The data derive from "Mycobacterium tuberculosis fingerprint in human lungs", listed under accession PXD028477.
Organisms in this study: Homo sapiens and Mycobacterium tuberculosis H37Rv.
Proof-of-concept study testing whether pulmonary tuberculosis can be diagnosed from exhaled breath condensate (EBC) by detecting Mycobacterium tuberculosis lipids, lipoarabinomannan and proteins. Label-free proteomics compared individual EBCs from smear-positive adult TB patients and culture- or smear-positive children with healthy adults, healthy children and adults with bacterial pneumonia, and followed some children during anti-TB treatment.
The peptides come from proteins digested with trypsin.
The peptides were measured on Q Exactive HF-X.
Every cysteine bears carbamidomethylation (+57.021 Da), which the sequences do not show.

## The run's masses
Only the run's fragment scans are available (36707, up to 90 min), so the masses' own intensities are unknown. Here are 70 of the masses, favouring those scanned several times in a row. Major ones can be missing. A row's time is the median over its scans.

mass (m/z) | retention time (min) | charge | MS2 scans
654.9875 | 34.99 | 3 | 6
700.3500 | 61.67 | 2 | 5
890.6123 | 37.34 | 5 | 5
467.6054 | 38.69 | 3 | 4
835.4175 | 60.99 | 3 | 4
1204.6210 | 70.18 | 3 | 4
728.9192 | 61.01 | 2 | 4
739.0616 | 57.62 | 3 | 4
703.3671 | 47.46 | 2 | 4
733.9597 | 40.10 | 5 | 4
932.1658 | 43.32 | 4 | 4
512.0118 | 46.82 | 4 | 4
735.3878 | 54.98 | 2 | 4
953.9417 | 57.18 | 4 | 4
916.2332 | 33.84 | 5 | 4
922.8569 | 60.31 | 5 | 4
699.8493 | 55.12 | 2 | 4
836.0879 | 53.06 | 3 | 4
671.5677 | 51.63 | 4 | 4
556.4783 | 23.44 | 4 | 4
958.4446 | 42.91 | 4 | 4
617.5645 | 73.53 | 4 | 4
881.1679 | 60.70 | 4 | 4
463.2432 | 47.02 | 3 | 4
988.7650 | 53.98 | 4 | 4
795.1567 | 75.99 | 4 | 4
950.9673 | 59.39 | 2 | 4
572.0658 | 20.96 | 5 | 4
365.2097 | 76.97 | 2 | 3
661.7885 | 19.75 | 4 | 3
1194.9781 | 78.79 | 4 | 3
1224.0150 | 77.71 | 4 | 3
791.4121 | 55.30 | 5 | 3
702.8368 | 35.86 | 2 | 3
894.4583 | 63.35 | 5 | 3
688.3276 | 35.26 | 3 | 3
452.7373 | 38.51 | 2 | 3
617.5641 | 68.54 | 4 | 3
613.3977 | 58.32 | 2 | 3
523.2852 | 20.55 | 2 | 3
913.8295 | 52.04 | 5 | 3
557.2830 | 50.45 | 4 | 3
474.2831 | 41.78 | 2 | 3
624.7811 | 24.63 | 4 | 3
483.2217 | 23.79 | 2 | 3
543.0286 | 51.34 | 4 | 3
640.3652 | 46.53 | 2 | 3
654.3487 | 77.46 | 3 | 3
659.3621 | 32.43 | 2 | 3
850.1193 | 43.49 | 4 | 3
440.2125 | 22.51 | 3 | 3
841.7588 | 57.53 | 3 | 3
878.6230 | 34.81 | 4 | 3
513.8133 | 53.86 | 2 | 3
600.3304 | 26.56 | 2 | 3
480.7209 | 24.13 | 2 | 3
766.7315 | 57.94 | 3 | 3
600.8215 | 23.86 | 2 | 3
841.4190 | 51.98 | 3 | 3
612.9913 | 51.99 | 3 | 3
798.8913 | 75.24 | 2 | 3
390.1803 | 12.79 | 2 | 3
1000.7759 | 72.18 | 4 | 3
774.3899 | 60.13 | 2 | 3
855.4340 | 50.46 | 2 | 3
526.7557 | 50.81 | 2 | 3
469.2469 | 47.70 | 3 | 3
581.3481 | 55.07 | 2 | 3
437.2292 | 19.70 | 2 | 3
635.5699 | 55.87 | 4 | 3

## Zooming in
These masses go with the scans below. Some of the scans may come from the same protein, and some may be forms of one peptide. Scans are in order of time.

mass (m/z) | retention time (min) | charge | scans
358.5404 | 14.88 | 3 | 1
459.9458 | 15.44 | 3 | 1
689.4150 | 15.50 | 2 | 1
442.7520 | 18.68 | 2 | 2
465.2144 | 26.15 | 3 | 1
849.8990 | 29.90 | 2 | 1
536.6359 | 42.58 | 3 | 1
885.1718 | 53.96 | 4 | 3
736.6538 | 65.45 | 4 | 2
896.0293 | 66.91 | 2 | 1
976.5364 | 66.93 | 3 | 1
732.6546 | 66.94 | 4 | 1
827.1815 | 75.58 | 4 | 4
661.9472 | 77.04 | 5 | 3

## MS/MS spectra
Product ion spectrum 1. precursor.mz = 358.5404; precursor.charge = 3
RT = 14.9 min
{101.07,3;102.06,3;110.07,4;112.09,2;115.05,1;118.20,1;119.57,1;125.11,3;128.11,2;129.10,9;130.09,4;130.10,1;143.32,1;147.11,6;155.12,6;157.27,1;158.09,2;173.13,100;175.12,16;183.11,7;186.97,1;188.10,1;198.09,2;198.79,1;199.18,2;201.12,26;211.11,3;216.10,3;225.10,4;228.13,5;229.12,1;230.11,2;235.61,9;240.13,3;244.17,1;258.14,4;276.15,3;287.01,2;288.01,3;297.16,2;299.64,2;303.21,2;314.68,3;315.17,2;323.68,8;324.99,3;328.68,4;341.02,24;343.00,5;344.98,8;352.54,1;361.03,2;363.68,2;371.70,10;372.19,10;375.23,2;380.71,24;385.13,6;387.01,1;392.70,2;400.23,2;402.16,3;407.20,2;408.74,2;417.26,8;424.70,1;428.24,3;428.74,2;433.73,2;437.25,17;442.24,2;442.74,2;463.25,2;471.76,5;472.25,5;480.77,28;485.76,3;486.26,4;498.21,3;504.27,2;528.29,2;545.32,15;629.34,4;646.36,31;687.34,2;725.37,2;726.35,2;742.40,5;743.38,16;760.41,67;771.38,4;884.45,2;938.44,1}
Identified fragments:
immonium Q	101.07
immonium R-NH3	112.09
y1-NH3	158.09
a2	173.13
y1	175.12
b2-H2O	183.11
internal-NT-CO	188.10
internal-NT-H2O	198.09
b2	201.12
internal-NT	216.10
internal-IN	228.13
internal-TQ	230.11
internal-SIN-H2O	297.16
y2	303.21
y5-H2O^2	314.68
internal-SIN	315.17
y5^2	323.68
prec-H2O^3	352.54
y6-H2O^2	371.70
y6-NH3^2	372.19
y6^2	380.71
y3-NH3	400.23
y3	417.26
y7-NH3^2	428.74
y7^2	437.25
y8-H2O^2	471.76
y8-NH3^2	472.25
y8^2	480.77
y4-NH3	528.29
y4	545.32
y5-NH3	629.34
y5	646.36
y6-H2O	742.40
y6-NH3	743.38
y6	760.41
Putative IDs:
1. LSINTQNKR [near certain]

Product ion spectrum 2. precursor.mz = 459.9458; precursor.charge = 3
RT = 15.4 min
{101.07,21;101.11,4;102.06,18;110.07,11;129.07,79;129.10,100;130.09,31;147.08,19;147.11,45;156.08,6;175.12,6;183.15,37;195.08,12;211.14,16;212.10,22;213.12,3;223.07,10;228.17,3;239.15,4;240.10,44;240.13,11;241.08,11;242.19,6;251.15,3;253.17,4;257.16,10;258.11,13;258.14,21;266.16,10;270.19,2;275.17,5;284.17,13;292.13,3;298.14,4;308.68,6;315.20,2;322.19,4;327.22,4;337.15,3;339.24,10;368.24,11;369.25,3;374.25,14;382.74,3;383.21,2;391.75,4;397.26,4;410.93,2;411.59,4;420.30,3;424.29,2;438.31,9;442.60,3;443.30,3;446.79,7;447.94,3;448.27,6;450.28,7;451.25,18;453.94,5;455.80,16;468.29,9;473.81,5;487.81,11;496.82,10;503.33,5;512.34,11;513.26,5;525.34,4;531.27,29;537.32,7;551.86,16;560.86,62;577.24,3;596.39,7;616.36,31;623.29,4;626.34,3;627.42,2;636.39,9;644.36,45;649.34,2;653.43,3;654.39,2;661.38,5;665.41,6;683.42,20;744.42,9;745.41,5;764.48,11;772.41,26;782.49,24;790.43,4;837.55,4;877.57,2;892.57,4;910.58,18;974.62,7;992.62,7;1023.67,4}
Identified fragments:
immonium Q	101.07
immonium K	101.11
a1	102.06
immonium H	110.07
y1-H2O	129.10
y1-NH3	130.09
y1	147.11
b2-H2O	240.10
b2-NH3	241.08
b2	258.11
y2-H2O	266.16
y2	284.17
internal-KVS	315.20
internal-ALH	322.19
b3-H2O	337.15
internal-PLK	339.24
y10^3	374.25
y7-H2O^2	382.74
b7-NH3^2	383.21
y7^2	391.75
y3	397.26
internal-PLKV	438.31
internal-KVSK	443.30
y8-H2O^2	446.79
y4-H2O	450.28
prec-H2O^3	453.94
y8^2	455.80
y4	468.29
y9-H2O^2	503.33
y9^2	512.34
internal-PLKVS	525.34
y10-H2O^2	551.86
y10^2	560.86
y5	596.39
b11^2	616.36
internal-PLKVSK	653.43
y6-H2O	665.41
y6	683.42
y7-H2O	764.48
y7	782.49
y8-H2O	892.57
y8	910.58
y9	1023.67
Putative IDs:
1. EQPLKVSKALHK [near certain]

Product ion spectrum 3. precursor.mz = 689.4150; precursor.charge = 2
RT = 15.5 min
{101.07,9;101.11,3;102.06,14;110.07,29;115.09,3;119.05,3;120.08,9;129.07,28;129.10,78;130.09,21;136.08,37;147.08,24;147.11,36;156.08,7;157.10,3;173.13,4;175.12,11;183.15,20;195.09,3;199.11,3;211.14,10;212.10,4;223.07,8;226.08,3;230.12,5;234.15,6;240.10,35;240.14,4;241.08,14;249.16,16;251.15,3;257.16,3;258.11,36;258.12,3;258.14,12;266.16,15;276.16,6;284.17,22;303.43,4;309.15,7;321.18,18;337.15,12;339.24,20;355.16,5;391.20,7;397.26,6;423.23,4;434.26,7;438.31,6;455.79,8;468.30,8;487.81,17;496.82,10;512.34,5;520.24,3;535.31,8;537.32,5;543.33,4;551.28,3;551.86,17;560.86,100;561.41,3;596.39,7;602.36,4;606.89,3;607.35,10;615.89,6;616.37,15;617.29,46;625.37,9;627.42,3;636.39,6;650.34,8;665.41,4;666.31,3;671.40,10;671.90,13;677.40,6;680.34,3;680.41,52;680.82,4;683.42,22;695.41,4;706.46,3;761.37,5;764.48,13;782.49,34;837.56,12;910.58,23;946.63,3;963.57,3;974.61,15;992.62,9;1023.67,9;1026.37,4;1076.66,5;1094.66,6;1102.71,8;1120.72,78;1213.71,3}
The same neutral mass as scan 2, at another charge and at about the same time. The peaks in common include that scan's y5, y6, y7, y8, y8^2, y9, y9^2 and y10^2.
Identified fragments:
immonium Q	101.07
immonium K	101.11
a1	102.06
immonium H	110.07
y1-H2O	129.10
y1-NH3	130.09
y1	147.11
internal-PL-CO	183.15
internal-PL	211.14
a2	230.12
b2-H2O	240.10
b2-NH3	241.08
internal-LH	251.15
b2	258.11
y2-H2O	266.16
y2	284.17
b3-H2O	337.15
internal-PLK	339.24
b3	355.16
y3	397.26
internal-PLKV	438.31
y8^2	455.79
y4	468.30
y9^2	512.34
y10-H2O^2	551.86
y10^2	560.86
y5	596.39
b11-H2O^2	607.35
y11-H2O^2	615.89
y6-H2O	665.41
b6-H2O	677.40
prec-H2O^2	680.41
y6	683.42
b6	695.41
y7-H2O	764.48
y7	782.49
y8	910.58
b9-H2O	963.57
y9	1023.67
b10-H2O	1076.66
b10	1094.66
y10-H2O	1102.71
y10	1120.72
b11-H2O	1213.71
Putative IDs:
1. EQPLKVSKALHK [near certain]

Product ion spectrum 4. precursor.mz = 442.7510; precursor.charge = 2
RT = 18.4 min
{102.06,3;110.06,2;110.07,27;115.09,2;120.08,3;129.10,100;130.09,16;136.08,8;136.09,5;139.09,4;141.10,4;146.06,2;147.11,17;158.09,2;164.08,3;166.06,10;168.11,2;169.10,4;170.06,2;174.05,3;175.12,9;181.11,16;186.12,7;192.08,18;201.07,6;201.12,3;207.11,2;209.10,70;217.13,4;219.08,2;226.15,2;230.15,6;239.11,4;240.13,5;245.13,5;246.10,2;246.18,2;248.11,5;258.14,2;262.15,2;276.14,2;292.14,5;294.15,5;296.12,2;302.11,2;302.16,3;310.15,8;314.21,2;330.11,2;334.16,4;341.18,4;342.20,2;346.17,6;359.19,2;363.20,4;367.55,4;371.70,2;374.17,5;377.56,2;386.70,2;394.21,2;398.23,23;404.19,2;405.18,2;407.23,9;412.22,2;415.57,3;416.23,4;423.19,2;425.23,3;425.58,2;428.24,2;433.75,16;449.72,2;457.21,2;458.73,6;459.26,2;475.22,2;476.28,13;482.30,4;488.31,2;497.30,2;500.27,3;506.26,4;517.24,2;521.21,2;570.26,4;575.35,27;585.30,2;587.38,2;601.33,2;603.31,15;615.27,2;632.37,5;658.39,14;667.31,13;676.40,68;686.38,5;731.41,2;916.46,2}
Identified fragments:
immonium H	110.07
y1-NH3	158.09
y1	175.12
a2	181.11
internal-TV	201.12
b2	209.10
internal-HT	239.11
y2-NH3	245.13
y2	262.15
b3-H2O	292.14
b3	310.15
internal-TVI	314.21
y3-NH3	346.17
y3	363.20
y7-H2O^2	398.23
y7^2	407.23
prec-H2O^2	433.75
y4-NH3	459.26
y4	476.28
y5	575.35
y6-H2O	658.39
y6	676.40
Putative IDs:
1. AHTVITSR [near certain]

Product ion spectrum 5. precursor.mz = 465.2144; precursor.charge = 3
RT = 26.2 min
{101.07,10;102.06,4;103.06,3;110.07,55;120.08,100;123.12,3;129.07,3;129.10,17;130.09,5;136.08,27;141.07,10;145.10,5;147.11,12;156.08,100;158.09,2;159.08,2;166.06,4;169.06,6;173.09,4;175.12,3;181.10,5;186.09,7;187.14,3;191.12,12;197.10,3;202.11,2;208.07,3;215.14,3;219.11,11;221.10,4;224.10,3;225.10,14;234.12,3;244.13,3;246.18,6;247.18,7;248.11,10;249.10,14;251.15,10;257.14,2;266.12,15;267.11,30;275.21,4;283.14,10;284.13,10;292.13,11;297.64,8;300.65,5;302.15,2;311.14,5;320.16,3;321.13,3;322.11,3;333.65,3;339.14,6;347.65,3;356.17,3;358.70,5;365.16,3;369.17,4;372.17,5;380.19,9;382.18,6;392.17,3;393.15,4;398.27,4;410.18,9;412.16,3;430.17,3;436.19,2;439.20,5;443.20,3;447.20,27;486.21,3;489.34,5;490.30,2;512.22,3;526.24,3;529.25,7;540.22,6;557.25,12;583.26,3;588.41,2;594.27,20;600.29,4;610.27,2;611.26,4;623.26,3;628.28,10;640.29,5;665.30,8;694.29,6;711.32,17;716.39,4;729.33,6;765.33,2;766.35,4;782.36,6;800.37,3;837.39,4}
Identified fragments:
immonium Q	101.07
immonium H	110.07
immonium F	120.08
immonium Y	136.08
internal-AT-CO	145.10
y1	156.08
a2	158.09
b2-NH3	169.06
internal-AT	173.09
b2	186.09
internal-FA-CO	191.12
internal-SH-CO	197.10
internal-FA	219.11
y3^2	224.10
internal-SH	225.10
internal-ATA	244.13
y2-H2O	266.12
y2-NH3	267.11
internal-FY-CO	283.14
y2	284.13
internal-YQ	292.13
y4^2	297.64
internal-FAT-H2O	302.15
internal-FY	311.14
internal-FAT	320.16
internal-NSH-H2O	321.13
internal-NSH	339.14
b7-H2O^2	356.17
internal-SHF	372.17
a4	382.18
b4-H2O	392.17
b4-NH3	393.15
b4	410.18
y3-NH3	430.17
internal-SHFA	443.20
y3	447.20
internal-NSHF	486.21
a5	529.25
b5-NH3	540.22
b5	557.25
y4	594.27
a6	600.29
b6-H2O	610.27
b6-NH3	611.26
b6	628.28
y5	665.30
b7-H2O	711.32
b7	729.33
y6	766.35
b8-H2O	782.36
b8	800.37
y7	837.39
Putative IDs:
1. ANSHFATAFYQH [near certain]

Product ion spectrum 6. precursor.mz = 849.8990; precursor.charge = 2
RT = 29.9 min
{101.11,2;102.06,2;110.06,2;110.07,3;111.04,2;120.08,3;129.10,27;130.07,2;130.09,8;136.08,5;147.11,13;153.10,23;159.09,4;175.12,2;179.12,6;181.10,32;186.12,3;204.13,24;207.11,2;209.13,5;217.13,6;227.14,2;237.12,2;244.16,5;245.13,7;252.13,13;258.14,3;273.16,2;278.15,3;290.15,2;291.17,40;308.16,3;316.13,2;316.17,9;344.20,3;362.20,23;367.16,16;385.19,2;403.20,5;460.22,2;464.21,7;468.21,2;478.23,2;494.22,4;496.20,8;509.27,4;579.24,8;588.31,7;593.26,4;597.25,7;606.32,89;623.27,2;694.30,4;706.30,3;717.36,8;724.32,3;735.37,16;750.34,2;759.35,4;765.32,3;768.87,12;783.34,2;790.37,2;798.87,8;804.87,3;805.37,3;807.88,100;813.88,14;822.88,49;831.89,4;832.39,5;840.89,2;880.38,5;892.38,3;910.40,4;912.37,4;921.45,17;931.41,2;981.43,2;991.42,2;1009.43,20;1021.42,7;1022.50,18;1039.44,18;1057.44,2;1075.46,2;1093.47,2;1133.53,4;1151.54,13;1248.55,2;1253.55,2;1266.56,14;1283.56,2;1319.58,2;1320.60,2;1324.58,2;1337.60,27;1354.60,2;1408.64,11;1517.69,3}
Identified fragments:
immonium K	101.11
immonium E	102.06
immonium F	120.08
y1-H2O	129.10
y1-NH3	130.09
y1	147.11
immonium W	159.09
y2-H2O	186.12
y2	204.13
y3-H2O	273.16
y3	291.17
internal-PFA	316.17
y4-H2O	344.20
y4	362.20
internal-PFAS	403.20
internal-PFASG	460.22
y5	509.27
y6-H2O	588.31
y6	606.32
y7-H2O	717.36
y7	735.37
prec-H2O^2	840.89
y8	921.45
y9	1022.50
b8-H2O	1075.46
b8	1093.47
y10-H2O	1133.53
y10	1151.54
y11-H2O	1248.55
y11	1266.56
b10-H2O	1319.58
b10-H2O M+1	1320.60
b10	1337.60
b11	1408.64
Putative IDs:
1. K(hex)AADETWEPFASGK [very likely]

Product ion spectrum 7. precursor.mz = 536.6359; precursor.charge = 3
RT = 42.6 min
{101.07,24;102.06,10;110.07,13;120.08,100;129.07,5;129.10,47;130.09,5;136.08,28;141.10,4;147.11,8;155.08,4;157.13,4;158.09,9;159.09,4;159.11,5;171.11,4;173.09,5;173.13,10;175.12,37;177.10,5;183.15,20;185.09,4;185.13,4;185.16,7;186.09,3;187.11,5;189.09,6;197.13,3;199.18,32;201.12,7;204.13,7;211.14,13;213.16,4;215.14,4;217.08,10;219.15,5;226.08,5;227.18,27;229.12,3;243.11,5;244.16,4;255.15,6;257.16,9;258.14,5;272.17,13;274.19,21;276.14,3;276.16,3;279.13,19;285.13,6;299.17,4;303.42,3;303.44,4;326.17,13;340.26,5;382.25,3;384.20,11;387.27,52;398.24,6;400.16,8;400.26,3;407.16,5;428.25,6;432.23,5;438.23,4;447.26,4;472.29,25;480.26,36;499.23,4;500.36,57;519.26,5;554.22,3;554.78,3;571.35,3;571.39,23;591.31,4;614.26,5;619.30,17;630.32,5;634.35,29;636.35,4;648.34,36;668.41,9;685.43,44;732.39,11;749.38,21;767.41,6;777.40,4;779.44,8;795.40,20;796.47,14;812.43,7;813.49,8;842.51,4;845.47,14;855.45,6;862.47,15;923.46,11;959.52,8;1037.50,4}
Identified fragments:
immonium Q	101.07
immonium E	102.06
immonium F	120.08
immonium Y	136.08
b3-H2O^2	141.10
internal-AL-CO	157.13
y1-NH3	158.09
internal-LG	171.11
y1	175.12
internal-AL	185.13
internal-IV-CO	185.16
internal-NA	186.09
internal-LI-CO	199.18
internal-IV	213.16
internal-LI	227.18
internal-QN	243.11
y2-NH3	257.16
y2	274.19
internal-FQ	276.14
internal-NAL	299.17
y3	387.27
a4	400.26
internal-GEYG	407.16
b4	428.25
y4	500.36
b9^2	519.26
b10^2	554.78
y5	571.39
b5	591.31
b6-H2O	630.32
b6	648.34
y6-NH3	668.41
y6	685.43
a7	767.41
b7-H2O	777.40
b7	795.40
y7-NH3	796.47
y7	813.49
b8	923.46
b9	1037.50
Putative IDs:
1. KLGEYGFQNALIVR [near certain]

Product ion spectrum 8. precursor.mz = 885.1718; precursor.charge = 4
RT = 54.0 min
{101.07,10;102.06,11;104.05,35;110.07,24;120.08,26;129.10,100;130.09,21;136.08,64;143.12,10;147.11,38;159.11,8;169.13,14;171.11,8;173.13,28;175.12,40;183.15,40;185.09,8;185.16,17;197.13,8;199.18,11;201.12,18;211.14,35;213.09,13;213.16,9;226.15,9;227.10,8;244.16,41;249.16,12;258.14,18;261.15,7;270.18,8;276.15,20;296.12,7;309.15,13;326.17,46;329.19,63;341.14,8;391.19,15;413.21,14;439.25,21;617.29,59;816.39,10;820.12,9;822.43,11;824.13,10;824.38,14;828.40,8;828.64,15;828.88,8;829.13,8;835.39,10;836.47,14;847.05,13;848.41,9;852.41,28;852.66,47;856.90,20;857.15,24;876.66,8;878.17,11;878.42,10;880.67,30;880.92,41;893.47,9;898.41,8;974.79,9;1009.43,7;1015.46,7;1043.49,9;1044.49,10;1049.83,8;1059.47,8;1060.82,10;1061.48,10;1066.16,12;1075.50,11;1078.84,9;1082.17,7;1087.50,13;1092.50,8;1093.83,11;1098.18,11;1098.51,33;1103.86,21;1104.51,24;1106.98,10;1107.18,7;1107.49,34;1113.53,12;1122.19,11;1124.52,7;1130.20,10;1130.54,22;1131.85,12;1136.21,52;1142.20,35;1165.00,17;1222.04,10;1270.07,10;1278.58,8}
Identified fragments: no ion series assigned
Putative IDs: not identified

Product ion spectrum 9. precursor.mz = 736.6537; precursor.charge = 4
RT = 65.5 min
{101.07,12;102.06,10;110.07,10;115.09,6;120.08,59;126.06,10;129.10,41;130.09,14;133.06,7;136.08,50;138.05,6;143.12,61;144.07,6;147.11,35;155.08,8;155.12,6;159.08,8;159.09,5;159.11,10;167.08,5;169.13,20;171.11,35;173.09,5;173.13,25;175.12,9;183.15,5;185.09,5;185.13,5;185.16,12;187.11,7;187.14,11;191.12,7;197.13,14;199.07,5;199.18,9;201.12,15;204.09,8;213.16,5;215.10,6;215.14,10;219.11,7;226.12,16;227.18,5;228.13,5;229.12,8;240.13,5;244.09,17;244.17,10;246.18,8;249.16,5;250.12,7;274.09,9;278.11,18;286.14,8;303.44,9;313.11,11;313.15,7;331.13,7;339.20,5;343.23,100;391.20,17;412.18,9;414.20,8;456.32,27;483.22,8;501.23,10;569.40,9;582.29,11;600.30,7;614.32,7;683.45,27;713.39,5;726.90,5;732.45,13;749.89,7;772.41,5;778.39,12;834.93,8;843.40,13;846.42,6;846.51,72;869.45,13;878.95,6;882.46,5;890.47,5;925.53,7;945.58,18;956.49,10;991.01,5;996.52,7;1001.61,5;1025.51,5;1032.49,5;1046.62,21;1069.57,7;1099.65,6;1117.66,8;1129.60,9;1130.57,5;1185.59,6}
Identified fragments:
immonium Q	101.07
immonium E	102.06
y1-H2O	129.10
y1-NH3	130.09
immonium Y	136.08
a2	143.12
y1	147.11
internal-AT-H2O	155.08
internal-SA	159.08
internal-SV-CO	159.11
internal-PV-CO	169.13
b2	171.11
internal-AT	173.09
internal-LS-CO	173.13
internal-VL-CO	185.16
internal-SV	187.11
internal-PV	197.13
internal-LL-CO	199.18
internal-LS	201.12
internal-VL	213.16
internal-VD	215.10
internal-LL	227.18
internal-NL	228.13
internal-DQ	244.09
y2	246.18
internal-YN-CO	250.12
internal-YN	278.11
b3	286.14
internal-DQS-H2O	313.11
internal-DQS	331.13
y3	343.23
internal-YNL	391.20
b4	414.20
y4	456.32
b5-H2O	483.22
b5	501.23
y5	569.40
b6-H2O	582.29
b6	600.30
y6	683.45
b7	713.39
b14^2	778.39
b15^2	834.93
y7	846.51
b16-H2O^2	869.45
y8	945.58
b19-H2O^2	991.01
y9	1046.62
y10-H2O	1099.65
y10	1117.66
b10	1129.60
Putative IDs:
1. AVDQSVLLM(ox)RPEAELSAATVYNLLPVK [near certain]

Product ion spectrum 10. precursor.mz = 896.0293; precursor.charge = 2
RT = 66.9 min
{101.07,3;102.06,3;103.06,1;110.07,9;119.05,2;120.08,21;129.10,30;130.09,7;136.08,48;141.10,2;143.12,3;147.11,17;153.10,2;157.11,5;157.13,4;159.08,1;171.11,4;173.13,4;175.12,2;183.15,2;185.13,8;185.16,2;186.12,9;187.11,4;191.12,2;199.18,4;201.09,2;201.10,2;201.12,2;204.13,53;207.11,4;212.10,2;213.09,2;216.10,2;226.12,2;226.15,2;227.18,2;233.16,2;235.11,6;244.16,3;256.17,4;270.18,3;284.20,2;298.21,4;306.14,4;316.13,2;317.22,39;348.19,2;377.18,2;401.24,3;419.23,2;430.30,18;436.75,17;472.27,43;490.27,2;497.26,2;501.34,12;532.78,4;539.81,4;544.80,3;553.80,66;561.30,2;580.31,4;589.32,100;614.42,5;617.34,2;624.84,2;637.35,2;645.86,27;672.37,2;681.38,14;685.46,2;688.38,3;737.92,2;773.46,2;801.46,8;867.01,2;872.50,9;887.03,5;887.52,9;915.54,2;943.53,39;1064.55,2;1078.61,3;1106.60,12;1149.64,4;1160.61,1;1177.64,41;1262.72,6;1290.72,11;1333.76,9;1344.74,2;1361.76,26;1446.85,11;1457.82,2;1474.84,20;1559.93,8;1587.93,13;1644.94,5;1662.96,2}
Identified fragments:
y1-H2O	129.10
y1-NH3	130.09
immonium Y	136.08
internal-VA-CO	143.12
y1	147.11
internal-AI-CO	157.13
internal-VA	171.11
internal-TV-CO	173.13
internal-AI	185.13
y2-H2O	186.12
y2-NH3	187.11
internal-LL-CO	199.18
internal-TV	201.12
y2	204.13
internal-AY-CO	207.11
internal-LL	227.18
internal-AY	235.11
internal-AIA	256.17
internal-VAI	284.20
internal-LAL	298.21
internal-AAY	306.14
y3	317.22
internal-YAL	348.19
internal-AAYA	377.18
internal-IAAY	419.23
y4	430.30
b8^2	436.75
b9^2	472.27
y5	501.34
b10-H2O^2	544.80
b10^2	553.80
b11-H2O^2	580.31
b11^2	589.32
y6	614.42
b5	617.34
b12-NH3^2	637.35
b12^2	645.86
b13-H2O^2	672.37
b13^2	681.38
y7	685.46
b6	688.38
b14^2	737.92
a7	773.46
b7	801.46
b8	872.50
prec-H2O^2	887.03
prec-NH3^2	887.52
a9	915.54
b9	943.53
a10	1078.61
b10	1106.60
a11	1149.64
b11-NH3	1160.61
b11	1177.64
a12	1262.72
b12	1290.72
a13	1333.76
b13-NH3	1344.74
b13	1361.76
a14	1446.85
b14-NH3	1457.82
b14	1474.84
a15	1559.93
b15	1587.93
b16	1644.94
Putative IDs:
1. RPYTVAIAAYALALLGK [near certain]

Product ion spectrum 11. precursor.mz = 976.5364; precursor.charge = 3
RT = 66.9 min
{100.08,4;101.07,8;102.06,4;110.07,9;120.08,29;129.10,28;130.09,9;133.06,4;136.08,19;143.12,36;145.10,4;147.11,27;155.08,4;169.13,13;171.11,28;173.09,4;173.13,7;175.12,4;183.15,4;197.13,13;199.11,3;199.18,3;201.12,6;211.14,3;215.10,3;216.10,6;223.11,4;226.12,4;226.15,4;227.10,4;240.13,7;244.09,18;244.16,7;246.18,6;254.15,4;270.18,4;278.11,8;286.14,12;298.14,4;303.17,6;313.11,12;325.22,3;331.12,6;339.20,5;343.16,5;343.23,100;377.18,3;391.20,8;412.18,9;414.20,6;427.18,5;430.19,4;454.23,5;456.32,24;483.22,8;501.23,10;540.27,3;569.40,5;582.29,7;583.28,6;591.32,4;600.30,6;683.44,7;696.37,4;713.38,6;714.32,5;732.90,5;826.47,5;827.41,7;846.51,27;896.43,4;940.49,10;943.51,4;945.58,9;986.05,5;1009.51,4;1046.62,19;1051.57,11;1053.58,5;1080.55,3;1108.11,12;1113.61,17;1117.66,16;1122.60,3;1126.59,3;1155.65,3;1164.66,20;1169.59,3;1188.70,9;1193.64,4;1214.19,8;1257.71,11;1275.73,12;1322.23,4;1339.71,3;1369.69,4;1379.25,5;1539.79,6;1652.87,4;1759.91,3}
Compared with scan 9, the neutral mass is about 16.00 Da lighter. The peaks in common include that scan's y3, y4, y5, y6, y7, y8, y9 and y10. Shifted by that mass: that scan's b10 to 1113.61.
Identified fragments:
immonium Q	101.07
immonium E	102.06
y1-H2O	129.10
y1-NH3	130.09
immonium Y	136.08
a2	143.12
internal-AT-CO	145.10
y1	147.11
internal-AT-H2O	155.08
internal-PV-CO	169.13
b2	171.11
internal-AT	173.09
internal-LS-CO	173.13
internal-LP-CO	183.15
internal-PV	197.13
internal-PE-CO	199.11
internal-LS	201.12
internal-LP	211.14
internal-VD	215.10
internal-QS	216.10
internal-PE	227.10
internal-DQ	244.09
y2	246.18
internal-YN	278.11
b3	286.14
internal-PEA	298.14
internal-DQS-H2O	313.11
y3-H2O	325.22
internal-DQS	331.12
internal-VDQ	343.16
y3	343.23
internal-VYN	377.18
internal-YNL	391.20
b4	414.20
internal-PEAE	427.18
internal-VDQS	430.19
y4	456.32
b5-H2O	483.22
b5	501.23
internal-PEAEL	540.27
y5	569.40
b6-H2O	582.29
b6	600.30
y6	683.44
b7	713.38
b8	826.47
y7	846.51
y8	945.58
y18^2	986.05
y9	1046.62
y19^2	1051.57
y20^2	1108.11
b10	1113.61
y10	1117.66
y21-H2O^2	1155.65
y21^2	1164.66
y11	1188.70
b11-NH3	1193.64
y22^2	1214.19
y23^2	1257.71
y12	1275.73
b12	1339.71
y25^2	1379.25
b14	1539.79
b15	1652.87
Putative IDs:
1. AVDQSVLLMRPEAELSAATVYNLLPVK [near certain]

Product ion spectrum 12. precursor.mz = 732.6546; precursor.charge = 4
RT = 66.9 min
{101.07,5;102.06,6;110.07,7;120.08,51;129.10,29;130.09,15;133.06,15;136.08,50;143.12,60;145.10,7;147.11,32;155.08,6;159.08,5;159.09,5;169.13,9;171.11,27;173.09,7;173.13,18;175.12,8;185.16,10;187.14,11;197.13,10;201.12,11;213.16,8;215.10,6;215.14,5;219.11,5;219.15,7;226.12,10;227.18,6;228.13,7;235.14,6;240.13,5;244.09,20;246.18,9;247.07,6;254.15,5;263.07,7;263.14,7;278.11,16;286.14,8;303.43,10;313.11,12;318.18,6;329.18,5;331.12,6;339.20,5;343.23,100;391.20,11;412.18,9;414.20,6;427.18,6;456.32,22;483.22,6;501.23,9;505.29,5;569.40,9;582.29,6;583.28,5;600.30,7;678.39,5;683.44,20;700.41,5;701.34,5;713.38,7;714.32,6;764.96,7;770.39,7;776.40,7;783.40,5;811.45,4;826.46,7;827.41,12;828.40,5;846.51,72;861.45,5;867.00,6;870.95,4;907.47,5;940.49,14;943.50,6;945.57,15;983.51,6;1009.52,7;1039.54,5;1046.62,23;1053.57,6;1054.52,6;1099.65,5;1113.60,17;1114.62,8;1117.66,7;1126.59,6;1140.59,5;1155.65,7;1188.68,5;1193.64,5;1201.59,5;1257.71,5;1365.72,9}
The same neutral mass as scan 11, at another charge and at about the same time. Recurring here: that scan's y5, y6, y7, y8, y9, y10, y11 and y23^2.
Identified fragments:
immonium Q	101.07
immonium E	102.06
y1-H2O	129.10
y1-NH3	130.09
immonium Y	136.08
a2	143.12
internal-AT-CO	145.10
y1	147.11
internal-AT-H2O	155.08
internal-SA	159.08
internal-PV-CO	169.13
b2	171.11
internal-AT	173.09
internal-LS-CO	173.13
internal-VL-CO	185.16
internal-PV	197.13
internal-LS	201.12
internal-VL	213.16
internal-VD	215.10
internal-LL	227.18
internal-NL	228.13
internal-VY-CO	235.14
internal-DQ	244.09
y2	246.18
internal-VY	263.14
internal-YN	278.11
b3	286.14
internal-DQS-H2O	313.11
internal-DQS	331.12
y3	343.23
internal-YNL	391.20
b4	414.20
internal-PEAE	427.18
y4	456.32
b5-H2O	483.22
b5	501.23
y5	569.40
b6-H2O	582.29
b6	600.30
y6	683.44
b7	713.38
b14^2	770.39
b8	826.46
y7	846.51
b16-H2O^2	861.45
b9-NH3	940.49
y8	945.57
b19-NH3^2	983.51
y9	1046.62
y10-H2O	1099.65
b10	1113.60
y10	1117.66
y21-H2O^2	1155.65
y11	1188.68
b11-NH3	1193.64
y23^2	1257.71
Putative IDs:
1. AVDQSVLLMRPEAELSAATVYNLLPVK [near certain]

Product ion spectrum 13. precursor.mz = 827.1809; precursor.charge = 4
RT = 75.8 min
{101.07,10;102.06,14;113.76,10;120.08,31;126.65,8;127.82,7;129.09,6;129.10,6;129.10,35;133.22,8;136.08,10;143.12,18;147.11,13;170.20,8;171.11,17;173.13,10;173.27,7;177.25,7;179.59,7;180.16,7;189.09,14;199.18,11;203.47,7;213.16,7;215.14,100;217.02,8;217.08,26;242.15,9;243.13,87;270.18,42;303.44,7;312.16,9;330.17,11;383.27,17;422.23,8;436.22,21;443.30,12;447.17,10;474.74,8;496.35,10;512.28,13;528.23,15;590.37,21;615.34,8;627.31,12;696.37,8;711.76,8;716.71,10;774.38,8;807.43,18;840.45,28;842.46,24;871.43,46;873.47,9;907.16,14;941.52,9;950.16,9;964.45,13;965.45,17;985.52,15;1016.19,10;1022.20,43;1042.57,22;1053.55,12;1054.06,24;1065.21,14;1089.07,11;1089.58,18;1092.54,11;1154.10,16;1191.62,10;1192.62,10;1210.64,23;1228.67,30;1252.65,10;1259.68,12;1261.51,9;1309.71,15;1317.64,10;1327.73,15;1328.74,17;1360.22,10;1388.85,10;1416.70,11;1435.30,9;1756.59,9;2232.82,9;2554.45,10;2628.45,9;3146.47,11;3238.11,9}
Identified fragments:
immonium Q	101.07
immonium E	102.06
immonium F	120.08
y1-H2O	129.10
y1	147.11
a2	215.14
b2	243.13
b3-H2O	312.16
b3	330.17
y4	443.30
internal-SEET	447.17
y5	590.37
y7	842.46
y8	941.52
y9	1042.57
y20^2	1053.55
y21^2	1089.07
y21^2 M+1	1089.58
y11	1228.67
y24^2	1259.68
y12	1327.73
y12 M+1	1328.74
Putative IDs:
1. LESEETVVLEAHGGQGTIQVSVTVHDFPAKK [very likely]

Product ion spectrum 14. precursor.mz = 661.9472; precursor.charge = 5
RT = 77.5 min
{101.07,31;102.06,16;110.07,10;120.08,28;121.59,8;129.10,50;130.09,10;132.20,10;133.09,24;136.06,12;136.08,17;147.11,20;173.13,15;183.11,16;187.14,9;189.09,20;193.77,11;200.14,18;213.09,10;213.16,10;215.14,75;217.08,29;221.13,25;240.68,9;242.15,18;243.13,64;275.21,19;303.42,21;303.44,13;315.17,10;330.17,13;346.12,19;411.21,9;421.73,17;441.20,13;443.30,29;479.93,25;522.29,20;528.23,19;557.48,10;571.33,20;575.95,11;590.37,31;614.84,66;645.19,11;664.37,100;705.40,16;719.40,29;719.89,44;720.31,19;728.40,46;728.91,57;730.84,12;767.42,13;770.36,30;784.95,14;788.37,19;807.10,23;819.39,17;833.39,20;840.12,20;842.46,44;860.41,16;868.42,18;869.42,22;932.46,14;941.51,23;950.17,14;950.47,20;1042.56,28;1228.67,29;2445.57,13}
Same neutral mass as scan 13, at another charge, but 2 min later. Shared peaks include scan 13's b3, y1, y4, y5, y7, y8, y9 and y11.
Identified fragments:
immonium Q	101.07
immonium E	102.06
immonium H	110.07
immonium F	120.08
y1-H2O	129.10
y1-NH3	130.09
y1	147.11
internal-ES-CO	189.09
internal-AK	200.14
internal-VL	213.16
a2	215.14
internal-ES	217.08
internal-IQ	242.15
b2	243.13
y2	275.21
internal-QVS	315.17
b3	330.17
internal-ESE	346.12
y7^2	421.73
b4-H2O	441.20
y4	443.30
y10^2	571.33
y5	590.37
y11^2	614.84
y12^2	664.37
y6	705.40
y13-H2O^2	719.40
y13-NH3^2	719.89
y13^2	728.40
y13^2 M+1	728.91
b7-H2O	770.36
y14^2	784.95
b7	788.37
y23^3	807.10
y24^3	840.12
y7	842.46
b17-H2O^2	860.41
b17^2	869.42
y8	941.51
y9	1042.56
y11	1228.67
Putative IDs:
1. LESEETVVLEAHGGQGTIQVSVTVHDFPAKK [near certain]

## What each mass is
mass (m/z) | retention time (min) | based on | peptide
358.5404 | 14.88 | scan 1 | LSINTQNKR
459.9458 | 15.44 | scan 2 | EQPLKVSKALHK
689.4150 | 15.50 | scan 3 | EQPLKVSKALHK
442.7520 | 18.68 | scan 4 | AHTVITSR
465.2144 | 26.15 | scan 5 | ANSHFATAFYQH
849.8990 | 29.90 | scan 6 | K(hex)AADETWEPFASGK
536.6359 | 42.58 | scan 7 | KLGEYGFQNALIVR
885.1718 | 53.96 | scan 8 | unassigned
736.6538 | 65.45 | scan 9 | AVDQSVLLM(ox)RPEAELSAATVYNLLPVK
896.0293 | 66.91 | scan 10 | RPYTVAIAAYALALLGK
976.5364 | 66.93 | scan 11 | AVDQSVLLMRPEAELSAATVYNLLPVK
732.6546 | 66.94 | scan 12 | AVDQSVLLMRPEAELSAATVYNLLPVK
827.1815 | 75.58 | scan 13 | LESEETVVLEAHGGQGTIQVSVTVHDFPAKK
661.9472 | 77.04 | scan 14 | LESEETVVLEAHGGQGTIQVSVTVHDFPAKK